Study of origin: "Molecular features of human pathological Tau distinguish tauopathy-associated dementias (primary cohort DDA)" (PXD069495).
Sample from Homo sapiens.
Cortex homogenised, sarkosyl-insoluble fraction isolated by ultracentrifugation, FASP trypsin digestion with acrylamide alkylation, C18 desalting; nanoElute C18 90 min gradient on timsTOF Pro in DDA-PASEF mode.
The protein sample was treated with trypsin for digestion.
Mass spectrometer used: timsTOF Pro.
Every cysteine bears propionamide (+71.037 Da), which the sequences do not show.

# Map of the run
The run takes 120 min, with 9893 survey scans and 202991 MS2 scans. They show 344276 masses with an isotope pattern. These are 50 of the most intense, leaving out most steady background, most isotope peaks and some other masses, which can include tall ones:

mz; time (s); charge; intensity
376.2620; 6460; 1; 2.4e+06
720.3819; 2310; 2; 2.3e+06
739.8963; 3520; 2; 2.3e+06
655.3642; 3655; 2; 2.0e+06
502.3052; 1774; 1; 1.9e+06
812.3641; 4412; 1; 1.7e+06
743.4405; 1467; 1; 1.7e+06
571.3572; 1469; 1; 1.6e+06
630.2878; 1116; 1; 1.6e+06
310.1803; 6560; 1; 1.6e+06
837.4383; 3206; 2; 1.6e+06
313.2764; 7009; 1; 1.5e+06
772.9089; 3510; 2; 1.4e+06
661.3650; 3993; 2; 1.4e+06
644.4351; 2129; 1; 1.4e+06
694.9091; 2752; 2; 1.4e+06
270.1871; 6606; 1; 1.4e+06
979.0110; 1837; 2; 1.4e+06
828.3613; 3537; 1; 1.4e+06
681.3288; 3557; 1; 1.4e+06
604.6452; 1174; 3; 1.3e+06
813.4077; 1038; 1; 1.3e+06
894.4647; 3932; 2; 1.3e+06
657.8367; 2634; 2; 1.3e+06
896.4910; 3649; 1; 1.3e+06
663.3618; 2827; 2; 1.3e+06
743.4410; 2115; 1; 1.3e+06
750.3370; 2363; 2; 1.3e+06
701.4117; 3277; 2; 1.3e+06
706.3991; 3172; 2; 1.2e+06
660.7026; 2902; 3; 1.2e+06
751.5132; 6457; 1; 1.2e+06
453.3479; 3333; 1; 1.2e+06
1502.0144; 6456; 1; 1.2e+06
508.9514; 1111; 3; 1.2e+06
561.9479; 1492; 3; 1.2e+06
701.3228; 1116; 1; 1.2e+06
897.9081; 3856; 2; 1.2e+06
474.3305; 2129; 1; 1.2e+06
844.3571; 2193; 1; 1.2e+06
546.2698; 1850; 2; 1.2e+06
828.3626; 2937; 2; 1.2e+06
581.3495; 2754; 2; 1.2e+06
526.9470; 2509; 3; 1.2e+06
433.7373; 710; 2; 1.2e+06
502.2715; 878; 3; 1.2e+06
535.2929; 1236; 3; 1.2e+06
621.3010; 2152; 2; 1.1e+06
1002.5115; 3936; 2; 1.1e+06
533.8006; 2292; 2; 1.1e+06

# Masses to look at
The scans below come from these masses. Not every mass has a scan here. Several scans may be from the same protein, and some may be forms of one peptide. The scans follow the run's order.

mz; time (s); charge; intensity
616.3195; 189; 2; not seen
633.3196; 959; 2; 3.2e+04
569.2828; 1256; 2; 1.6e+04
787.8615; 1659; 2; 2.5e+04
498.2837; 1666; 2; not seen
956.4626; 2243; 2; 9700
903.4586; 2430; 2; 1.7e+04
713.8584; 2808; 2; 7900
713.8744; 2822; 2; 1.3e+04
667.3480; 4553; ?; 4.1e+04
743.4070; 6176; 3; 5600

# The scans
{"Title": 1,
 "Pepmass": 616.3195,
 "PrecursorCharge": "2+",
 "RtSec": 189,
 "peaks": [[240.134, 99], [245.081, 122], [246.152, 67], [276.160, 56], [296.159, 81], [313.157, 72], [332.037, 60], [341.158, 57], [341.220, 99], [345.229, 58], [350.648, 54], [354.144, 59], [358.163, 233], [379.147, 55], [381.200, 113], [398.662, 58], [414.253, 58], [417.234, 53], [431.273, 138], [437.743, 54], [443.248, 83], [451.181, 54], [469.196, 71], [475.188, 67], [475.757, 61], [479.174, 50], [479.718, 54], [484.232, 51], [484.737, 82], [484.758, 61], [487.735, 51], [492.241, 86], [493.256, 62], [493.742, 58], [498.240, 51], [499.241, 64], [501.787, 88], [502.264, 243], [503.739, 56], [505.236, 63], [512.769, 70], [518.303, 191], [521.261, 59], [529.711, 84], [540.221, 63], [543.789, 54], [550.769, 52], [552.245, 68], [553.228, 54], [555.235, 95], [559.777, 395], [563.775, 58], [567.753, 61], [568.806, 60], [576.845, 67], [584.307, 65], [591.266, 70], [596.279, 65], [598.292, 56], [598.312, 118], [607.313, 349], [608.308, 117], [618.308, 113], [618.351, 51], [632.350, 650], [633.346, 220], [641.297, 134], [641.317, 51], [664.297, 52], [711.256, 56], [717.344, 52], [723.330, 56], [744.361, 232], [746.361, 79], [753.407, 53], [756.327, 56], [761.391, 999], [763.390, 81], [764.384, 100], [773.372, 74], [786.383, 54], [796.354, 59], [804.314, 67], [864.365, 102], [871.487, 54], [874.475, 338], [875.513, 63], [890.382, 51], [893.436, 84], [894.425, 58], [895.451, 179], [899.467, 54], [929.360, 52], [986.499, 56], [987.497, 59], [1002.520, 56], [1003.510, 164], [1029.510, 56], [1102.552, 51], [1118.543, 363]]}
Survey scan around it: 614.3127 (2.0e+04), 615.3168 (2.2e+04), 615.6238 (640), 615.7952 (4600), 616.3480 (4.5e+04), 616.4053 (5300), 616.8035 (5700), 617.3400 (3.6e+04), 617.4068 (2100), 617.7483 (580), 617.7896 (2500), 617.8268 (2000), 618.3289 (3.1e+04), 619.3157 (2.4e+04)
Match: IDELENSQKR (high)
Source protein: Kinesin-like protein KIF21A (KIF21A, Q7Z4S6)
Ions assigned: y3 431.273, y4 518.303, y5 632.350, y6 761.391, y6^2+ 381.200, y7 874.475, y7^2+ 437.743, y8 1003.510, y8^2+ 502.264, y9 1118.543, y9^2+ 559.777, b3 358.163, y3-NH3 414.253, y6-NH3 744.361, y8-NH3 986.499, y8-H2O^2+ 493.256, y9-H2O^2+ 550.769, precursor-H2O^2+ 607.313, y8-NH3 iso1 987.497

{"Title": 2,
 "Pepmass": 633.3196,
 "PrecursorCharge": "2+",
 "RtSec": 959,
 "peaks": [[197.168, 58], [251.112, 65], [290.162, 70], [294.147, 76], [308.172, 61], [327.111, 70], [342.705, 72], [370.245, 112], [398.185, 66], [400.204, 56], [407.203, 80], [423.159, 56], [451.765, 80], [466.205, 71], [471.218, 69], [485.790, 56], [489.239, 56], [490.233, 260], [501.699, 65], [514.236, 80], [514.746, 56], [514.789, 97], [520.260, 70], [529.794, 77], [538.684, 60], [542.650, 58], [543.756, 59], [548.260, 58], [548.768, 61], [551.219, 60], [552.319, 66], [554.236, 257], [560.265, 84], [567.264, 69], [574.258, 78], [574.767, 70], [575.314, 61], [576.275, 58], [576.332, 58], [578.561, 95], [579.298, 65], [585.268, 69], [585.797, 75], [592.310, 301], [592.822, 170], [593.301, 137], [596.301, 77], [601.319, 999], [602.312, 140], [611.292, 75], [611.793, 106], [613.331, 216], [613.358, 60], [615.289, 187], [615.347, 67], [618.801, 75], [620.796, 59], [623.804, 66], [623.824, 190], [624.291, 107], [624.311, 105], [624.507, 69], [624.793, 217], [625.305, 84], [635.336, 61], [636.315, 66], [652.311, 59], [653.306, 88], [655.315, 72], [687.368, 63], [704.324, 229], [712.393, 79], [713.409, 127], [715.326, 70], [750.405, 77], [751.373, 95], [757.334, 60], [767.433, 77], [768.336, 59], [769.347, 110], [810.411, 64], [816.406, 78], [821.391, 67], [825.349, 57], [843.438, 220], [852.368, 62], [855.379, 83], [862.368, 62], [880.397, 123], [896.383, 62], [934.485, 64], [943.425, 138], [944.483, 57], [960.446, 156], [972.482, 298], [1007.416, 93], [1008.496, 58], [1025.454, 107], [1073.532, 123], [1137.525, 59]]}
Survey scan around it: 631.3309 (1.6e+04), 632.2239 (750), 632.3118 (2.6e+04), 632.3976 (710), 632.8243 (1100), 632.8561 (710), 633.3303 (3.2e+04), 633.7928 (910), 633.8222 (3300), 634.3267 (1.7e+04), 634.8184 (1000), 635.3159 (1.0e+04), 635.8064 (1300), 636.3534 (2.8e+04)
Match: KLQQDVMEM(+15.99)K (high)
Source protein: Kinesin-like protein KIF21A (KIF21A, Q7Z4S6)
Ions assigned: y2 294.147, y4 554.236, y5 653.306, y6 768.336, y7 896.383, y9 1137.525, b3 370.245, b5 613.331, b6 712.393, b7 843.438, b8 972.482, b9^2+ 560.265, y4-CH4SO 490.233, y6-CH4SO 704.324, y8-CH4SO 960.446, y8-NH3 1007.416, y9-CH4SO 1073.532, b5-NH3 596.301, a8 944.483, precursor-CH4SO^2+ 601.319, precursor-H2O^2+ 624.311, precursor-NH3^2+ 624.793, int(QQDV) 471.218

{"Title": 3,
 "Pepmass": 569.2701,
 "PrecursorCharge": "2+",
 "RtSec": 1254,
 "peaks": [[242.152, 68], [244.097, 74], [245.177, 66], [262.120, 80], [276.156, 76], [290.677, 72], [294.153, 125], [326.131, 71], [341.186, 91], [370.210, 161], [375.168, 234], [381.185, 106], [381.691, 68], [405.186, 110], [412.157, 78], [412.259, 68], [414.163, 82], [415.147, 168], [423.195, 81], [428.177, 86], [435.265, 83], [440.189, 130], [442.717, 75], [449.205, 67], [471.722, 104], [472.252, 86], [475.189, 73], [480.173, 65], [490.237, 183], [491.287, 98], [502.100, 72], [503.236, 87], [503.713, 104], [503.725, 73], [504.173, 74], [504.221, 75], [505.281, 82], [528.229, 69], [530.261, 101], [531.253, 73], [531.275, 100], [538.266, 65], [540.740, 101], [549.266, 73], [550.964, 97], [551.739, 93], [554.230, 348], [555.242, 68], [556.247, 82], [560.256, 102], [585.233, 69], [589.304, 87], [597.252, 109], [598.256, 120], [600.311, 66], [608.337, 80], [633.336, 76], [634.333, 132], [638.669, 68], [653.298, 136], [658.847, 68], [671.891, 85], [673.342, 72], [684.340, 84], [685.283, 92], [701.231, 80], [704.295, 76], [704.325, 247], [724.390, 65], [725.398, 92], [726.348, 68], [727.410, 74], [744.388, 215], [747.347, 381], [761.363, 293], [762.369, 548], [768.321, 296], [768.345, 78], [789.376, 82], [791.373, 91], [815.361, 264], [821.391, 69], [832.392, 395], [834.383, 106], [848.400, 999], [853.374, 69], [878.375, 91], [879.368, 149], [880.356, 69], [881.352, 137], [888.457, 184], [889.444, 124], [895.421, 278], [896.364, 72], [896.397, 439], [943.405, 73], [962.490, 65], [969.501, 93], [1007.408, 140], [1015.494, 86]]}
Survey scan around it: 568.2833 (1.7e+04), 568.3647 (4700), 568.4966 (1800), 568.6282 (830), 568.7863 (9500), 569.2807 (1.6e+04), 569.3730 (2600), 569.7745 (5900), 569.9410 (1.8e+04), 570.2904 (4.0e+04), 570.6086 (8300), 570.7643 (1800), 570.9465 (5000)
Against scan 2, this peptide measures about 128.10 Da lighter. Recurring here: that scan's y2, y4, y5, y6 and y7. Shifted by that mass: that scan's b3 to 242.152 (b2 here).
Match: LQQDVMEM(+15.99)K (high)
Source protein: Kinesin-like protein KIF21A (KIF21A, Q7Z4S6)
Ions assigned: y2 294.153, y3 423.195, y4 554.230, y5 653.298, y6 768.321, y7 896.397, b2 242.152, b3 370.210, y3-H2O 405.186, y4-CH4SO 490.237, y5-CH4SO 589.304, y7-CH4SO 832.392, y7-H2O 878.375, y7-NH3 879.368, y7-NH3^2+ 440.189, y8-NH3 1007.408, y8-H2O^2+ 503.725, y8-NH3^2+ 504.221, precursor-H2O^2+ 560.256

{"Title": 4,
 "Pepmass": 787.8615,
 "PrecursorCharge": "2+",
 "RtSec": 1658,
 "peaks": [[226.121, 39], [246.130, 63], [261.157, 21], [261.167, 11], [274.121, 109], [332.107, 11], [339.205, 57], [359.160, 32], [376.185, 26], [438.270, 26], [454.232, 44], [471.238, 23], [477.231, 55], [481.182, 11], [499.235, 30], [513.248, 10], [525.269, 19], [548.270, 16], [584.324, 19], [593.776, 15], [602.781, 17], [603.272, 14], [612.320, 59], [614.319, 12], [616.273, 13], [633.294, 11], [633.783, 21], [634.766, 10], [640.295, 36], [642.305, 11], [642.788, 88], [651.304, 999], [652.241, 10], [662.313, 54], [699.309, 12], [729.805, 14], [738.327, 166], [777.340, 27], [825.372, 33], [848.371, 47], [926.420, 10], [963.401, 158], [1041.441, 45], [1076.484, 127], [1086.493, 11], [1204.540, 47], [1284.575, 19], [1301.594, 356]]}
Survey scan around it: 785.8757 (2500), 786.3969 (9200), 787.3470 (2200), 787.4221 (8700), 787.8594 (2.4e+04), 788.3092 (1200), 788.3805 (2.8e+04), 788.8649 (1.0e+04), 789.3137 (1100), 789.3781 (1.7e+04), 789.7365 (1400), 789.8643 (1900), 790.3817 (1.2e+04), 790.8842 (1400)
Match: VCPQIDADNATDNK (high)
Source protein: Kinesin-like protein KIF21A (KIF21A, Q7Z4S6)
Ions assigned: y2 261.157, y3 376.185, y4 477.231, y5 548.270, y6 662.313, y7 777.340, y8 848.371, y9 963.401, y10 1076.484, y11 1204.540, y11^2+ 602.781, y12 1301.594, y12^2+ 651.304, y13^2+ 738.327, b2 274.121, b4 499.235, b5 612.320, y3-NH3 359.160, y11-H2O^2+ 593.776, y12-NH3 1284.575, y12-H2O^2+ 642.305, y12-NH3^2+ 642.788, y13-NH3^2+ 729.805, a2 246.130, a4 471.238, a5 584.324, int(PQ) 226.121, int(PQI) 339.205, int(PQID) 454.232, int(CPQI) 513.248, int(PQIDA) 525.269, int(PQIDAD) 640.295

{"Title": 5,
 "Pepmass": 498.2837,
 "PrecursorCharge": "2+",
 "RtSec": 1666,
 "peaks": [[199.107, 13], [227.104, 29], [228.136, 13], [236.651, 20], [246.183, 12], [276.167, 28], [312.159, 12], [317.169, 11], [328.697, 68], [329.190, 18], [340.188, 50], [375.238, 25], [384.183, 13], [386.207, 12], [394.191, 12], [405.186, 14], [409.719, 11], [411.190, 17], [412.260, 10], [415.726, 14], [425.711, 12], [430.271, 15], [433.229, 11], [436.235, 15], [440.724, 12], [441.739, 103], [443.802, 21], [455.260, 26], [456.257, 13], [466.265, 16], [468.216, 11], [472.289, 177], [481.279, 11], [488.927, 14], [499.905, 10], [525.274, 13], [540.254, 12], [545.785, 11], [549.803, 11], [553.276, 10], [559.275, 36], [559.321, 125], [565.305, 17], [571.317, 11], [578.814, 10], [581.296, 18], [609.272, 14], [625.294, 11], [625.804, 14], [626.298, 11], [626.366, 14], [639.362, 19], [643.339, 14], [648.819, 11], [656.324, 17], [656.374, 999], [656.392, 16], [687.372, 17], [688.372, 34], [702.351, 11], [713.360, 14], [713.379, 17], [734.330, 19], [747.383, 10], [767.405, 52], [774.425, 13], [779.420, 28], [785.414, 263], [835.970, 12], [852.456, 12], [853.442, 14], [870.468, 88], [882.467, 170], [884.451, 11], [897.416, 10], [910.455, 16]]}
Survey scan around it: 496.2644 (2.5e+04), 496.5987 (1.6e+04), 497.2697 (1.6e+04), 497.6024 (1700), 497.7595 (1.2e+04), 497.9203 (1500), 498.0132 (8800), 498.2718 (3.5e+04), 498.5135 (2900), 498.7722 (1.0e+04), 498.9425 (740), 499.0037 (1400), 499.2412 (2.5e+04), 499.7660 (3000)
Match: IPEPSPVTR (high)
Source protein: Kinesin-like protein KIF21A (KIF21A, Q7Z4S6)
Ions assigned: y2 276.167, y3 375.238, y4 472.289, y4^2+ 236.651, y5 559.321, y6 656.374, y7 785.414, y8 882.467, y8^2+ 441.739, b3 340.188, y4-NH3 455.260, y4-NH3^2+ 228.136, y7-H2O 767.405, y8-NH3^2+ 433.229, int(PE-CO) 199.107, int(PE) 227.104, int(PEPS) 411.190

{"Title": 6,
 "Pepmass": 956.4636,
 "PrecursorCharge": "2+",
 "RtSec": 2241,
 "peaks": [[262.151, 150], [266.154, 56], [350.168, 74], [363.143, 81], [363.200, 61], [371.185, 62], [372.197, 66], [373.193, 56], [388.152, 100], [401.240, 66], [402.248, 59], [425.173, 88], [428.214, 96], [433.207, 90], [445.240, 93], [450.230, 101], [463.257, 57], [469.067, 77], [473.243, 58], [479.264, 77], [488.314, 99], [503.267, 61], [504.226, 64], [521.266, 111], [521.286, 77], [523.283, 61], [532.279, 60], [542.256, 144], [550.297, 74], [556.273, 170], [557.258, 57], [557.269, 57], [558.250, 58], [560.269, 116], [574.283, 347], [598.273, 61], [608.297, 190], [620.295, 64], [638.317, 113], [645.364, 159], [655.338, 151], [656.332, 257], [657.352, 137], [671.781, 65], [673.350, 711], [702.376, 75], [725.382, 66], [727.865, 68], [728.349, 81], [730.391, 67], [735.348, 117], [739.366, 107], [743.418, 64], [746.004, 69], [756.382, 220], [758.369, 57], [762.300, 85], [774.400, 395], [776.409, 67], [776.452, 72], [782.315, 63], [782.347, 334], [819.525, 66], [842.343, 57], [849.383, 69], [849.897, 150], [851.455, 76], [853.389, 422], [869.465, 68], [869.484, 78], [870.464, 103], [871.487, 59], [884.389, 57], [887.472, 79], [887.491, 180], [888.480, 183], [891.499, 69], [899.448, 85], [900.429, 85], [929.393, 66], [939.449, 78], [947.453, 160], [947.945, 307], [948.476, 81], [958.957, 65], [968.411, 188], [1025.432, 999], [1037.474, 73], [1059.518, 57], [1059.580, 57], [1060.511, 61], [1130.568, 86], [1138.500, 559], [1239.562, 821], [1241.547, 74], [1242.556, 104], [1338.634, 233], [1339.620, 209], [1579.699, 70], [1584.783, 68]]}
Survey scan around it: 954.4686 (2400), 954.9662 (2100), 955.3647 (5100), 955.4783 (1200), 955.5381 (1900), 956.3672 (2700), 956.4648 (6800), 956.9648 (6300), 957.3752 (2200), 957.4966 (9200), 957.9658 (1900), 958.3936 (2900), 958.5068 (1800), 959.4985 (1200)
Match: LTSSGQVTLGDACSASTSR (high)
Source protein: Kinesin-like protein KIF21A (KIF21A, Q7Z4S6)
Ions assigned: y2 262.151, y3 363.200, y4 450.230, y5 521.266, y6 608.297, y7 782.347, y8 853.389, y9 968.411, y10 1025.432, y11 1138.500, y12 1239.562, y13 1338.634, y17^2+ 849.383, b6 574.283, b7 673.350, b8 774.400, b9 887.491, b11 1059.518, b12 1130.568, y4-NH3 433.207, b5-H2O 428.214, b6-H2O 556.273, b6-NH3 557.258, b7-H2O 655.338, b7-NH3 656.332, b8-H2O 756.382, b9-H2O 869.465, b9-NH3 870.464, precursor-H2O^2+ 947.453, precursor-NH3^2+ 947.945

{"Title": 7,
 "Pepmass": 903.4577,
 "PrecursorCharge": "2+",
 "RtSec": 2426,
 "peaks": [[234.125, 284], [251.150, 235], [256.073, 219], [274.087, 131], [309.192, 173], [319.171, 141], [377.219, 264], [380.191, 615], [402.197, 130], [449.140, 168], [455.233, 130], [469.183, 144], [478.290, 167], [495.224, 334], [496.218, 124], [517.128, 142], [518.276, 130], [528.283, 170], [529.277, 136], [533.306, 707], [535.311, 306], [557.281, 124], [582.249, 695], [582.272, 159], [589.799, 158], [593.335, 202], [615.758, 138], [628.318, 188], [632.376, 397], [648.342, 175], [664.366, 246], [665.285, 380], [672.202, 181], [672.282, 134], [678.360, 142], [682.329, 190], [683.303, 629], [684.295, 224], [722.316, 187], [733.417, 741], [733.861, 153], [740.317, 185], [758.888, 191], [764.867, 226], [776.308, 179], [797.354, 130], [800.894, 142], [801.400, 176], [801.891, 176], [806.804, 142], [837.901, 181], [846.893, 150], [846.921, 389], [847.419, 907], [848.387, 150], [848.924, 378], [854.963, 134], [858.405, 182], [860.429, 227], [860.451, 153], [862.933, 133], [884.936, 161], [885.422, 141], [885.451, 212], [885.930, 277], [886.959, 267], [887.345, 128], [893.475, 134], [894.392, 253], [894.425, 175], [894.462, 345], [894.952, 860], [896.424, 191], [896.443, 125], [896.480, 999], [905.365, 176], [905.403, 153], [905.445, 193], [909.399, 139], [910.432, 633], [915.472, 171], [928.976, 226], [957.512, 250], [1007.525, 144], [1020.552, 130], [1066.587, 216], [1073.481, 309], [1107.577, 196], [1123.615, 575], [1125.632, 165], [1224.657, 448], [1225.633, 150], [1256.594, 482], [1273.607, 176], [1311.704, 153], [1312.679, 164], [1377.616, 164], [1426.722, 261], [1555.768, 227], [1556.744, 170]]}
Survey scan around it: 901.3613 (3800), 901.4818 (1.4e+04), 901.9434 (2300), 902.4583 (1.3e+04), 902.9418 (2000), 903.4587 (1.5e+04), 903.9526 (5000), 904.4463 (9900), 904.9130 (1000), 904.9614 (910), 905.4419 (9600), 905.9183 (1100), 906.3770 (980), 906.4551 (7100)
Match: IHEDSTGGIYTVGVTTR (high)
Source protein: Kinesin-like protein KIF21A (KIF21A, Q7Z4S6)
Ions assigned: y3 377.219, y5 533.306, y6 632.376, y7 733.417, y8 896.480, y10 1066.587, y11 1123.615, y12 1224.657, y13 1311.704, y14 1426.722, y15 1555.768, y16^2+ 846.921, b2 251.150, b3 380.191, b4 495.224, b5 582.249, b6 683.303, b7 740.317, b8 797.354, b9 910.432, b10 1073.481, b12 1273.607, y16-H2O^2+ 837.901, b6-H2O 665.285, b7-H2O 722.316, precursor-H2O^2+ 894.462, precursor-NH3^2+ 894.952

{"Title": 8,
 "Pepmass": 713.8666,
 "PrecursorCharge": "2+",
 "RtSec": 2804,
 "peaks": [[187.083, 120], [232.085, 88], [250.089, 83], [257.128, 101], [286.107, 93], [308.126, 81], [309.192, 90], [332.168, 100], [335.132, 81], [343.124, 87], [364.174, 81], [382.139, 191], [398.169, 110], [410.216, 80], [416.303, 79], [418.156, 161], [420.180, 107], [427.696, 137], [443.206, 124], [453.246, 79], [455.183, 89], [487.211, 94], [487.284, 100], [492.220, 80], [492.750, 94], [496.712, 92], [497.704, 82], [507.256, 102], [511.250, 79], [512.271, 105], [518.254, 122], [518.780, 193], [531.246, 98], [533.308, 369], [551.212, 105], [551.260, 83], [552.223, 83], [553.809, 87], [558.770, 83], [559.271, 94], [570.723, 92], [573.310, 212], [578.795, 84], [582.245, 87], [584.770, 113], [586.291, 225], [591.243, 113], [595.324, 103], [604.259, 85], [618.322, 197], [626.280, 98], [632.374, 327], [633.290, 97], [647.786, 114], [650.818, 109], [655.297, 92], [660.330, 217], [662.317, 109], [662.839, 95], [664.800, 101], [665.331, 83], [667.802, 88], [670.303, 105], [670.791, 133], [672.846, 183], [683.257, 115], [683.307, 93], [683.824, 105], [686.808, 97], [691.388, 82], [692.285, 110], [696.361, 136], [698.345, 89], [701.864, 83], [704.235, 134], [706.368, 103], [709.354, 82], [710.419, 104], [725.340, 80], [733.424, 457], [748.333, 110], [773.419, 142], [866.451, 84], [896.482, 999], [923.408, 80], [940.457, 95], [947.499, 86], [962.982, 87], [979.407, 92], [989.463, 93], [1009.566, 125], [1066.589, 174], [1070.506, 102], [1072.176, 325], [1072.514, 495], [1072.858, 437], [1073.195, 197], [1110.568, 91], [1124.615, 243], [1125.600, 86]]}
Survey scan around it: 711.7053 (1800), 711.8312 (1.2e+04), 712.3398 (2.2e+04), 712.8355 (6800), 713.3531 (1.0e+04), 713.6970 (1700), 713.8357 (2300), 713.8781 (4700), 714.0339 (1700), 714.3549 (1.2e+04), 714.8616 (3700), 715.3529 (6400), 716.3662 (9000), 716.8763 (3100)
Relative to scan 7, this peptide measures about 379.18 Da lighter. The peaks in common include scan 7's y5, y6, y7, y8 and y10. Shifted by that mass: scan 7's b9 to 531.246 (b6 here).
Match: DSTGGIYTVGVTTR (fairly high)
Source protein: Kinesin-like protein KIF21A (KIF21A, Q7Z4S6)
Ions assigned: y5 533.308, y6 632.374, y7 733.424, y8 896.482, y9 1009.566, y10 1066.589, b5 418.156, b6 531.246, b3-H2O 286.107, b4-H2O 343.124

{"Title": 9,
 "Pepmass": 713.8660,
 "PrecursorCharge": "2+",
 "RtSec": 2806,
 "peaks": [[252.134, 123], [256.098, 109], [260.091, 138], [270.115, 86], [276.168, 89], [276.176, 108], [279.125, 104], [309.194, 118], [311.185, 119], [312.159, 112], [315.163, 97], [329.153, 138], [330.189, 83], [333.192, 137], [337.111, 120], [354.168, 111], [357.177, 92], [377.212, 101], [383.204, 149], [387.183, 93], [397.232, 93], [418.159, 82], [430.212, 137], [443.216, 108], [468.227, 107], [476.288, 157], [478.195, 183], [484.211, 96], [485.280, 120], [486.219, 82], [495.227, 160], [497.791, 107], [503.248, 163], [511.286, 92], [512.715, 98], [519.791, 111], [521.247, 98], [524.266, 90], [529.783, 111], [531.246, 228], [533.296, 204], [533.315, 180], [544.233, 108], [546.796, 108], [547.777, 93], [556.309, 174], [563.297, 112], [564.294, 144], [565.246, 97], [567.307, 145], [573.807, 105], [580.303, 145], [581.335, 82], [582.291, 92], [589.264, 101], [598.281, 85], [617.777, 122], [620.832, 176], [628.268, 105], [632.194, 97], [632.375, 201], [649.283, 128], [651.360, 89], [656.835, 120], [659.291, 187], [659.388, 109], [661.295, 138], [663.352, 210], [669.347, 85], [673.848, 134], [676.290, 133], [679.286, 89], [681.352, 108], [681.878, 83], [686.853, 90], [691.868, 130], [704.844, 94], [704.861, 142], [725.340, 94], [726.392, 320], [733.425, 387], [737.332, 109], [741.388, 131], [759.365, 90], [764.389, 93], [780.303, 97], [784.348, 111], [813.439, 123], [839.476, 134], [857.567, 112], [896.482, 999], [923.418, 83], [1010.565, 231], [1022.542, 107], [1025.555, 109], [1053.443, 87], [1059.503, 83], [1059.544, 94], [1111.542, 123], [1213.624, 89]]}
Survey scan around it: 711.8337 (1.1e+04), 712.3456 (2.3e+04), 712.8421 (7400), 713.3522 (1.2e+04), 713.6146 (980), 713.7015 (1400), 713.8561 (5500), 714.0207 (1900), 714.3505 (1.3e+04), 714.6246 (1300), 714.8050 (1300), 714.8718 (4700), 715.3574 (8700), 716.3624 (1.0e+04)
The same precursor as scan 8 and at about the same time. Recurring here: scan 8's b5, b6, y5, y6, y7 and y8.
Match: DSTGGIYTVGVTTR (high)
Source protein: Kinesin-like protein KIF21A (KIF21A, Q7Z4S6)
Ions assigned: y2 276.168, y3 377.212, y4 476.288, y5 533.296, y6 632.375, y7 733.425, y8 896.482, b5 418.159, b6 531.246, b7-H2O 676.290, a6 503.248, precursor-H2O^2+ 704.861

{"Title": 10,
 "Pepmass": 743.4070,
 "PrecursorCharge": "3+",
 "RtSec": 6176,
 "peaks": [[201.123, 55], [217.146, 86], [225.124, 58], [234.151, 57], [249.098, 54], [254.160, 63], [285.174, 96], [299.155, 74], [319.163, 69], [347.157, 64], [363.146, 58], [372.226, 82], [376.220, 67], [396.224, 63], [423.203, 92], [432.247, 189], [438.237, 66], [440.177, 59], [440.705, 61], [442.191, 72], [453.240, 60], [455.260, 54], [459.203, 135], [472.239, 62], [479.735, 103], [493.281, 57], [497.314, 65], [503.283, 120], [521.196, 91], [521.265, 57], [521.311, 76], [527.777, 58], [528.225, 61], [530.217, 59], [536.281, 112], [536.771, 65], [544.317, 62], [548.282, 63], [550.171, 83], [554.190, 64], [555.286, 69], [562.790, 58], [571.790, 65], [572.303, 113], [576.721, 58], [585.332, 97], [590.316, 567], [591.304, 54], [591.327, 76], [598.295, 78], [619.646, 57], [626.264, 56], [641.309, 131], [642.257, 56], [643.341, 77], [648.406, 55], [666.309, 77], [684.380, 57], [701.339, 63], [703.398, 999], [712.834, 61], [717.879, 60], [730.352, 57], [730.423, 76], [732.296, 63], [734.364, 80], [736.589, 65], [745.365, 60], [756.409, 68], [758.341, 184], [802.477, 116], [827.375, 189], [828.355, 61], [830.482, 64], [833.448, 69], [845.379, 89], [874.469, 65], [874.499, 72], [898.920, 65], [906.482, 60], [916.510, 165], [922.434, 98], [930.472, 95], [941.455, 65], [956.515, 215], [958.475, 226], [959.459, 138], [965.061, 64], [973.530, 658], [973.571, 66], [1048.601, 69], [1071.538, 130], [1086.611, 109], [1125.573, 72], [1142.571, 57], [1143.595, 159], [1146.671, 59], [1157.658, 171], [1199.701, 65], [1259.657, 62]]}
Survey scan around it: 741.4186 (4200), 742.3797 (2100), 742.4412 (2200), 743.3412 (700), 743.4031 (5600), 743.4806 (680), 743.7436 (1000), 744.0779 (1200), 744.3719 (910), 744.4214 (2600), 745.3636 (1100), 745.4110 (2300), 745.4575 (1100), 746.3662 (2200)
Match: EGISINCGLLALGNVISALGDK (high)
Source protein: Kinesin-like protein KIF21A (KIF21A, Q7Z4S6)
Ions assigned: y3 319.163, y4 432.247, y5 503.283, y6 590.316, y7 703.398, y8 802.477, y9 916.510, y10 973.530, y11 1086.611, y12 1157.658, b8 845.379, b9 958.475, b10 1071.538, b11 1142.571, y6-H2O 572.303, y10-NH3 956.515, b8-H2O 827.375, b8-NH3 828.355, b9-NH3 941.455, b11-NH3 1125.573, a9 930.472, int(IS) 201.123, int(INCG) 459.203

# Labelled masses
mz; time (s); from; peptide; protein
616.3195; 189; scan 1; IDELENSQKR; KIF21A
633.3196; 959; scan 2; KLQQDVMEM(+15.99)K; KIF21A
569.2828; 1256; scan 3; LQQDVMEM(+15.99)K; KIF21A
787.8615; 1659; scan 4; VCPQIDADNATDNK; KIF21A
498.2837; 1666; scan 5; IPEPSPVTR; KIF21A
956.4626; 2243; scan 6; LTSSGQVTLGDACSASTSR; KIF21A
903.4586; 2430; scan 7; IHEDSTGGIYTVGVTTR; KIF21A
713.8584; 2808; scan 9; DSTGGIYTVGVTTR; KIF21A
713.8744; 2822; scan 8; DSTGGIYTVGVTTR; KIF21A
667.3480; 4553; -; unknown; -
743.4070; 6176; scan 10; EGISINCGLLALGNVISALGDK; KIF21A

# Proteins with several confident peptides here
- Scans 1, 2, 3, 4, 5, 6, 7, 8, 9 and 10: 9 peptides of Kinesin-like protein KIF21A (KIF21A, Q7Z4S6). These scans cover residues 177-193, 239-252, 293-314, 661-670, 758-767, 1235-1243 and 1425-1443 of its 1674 residues.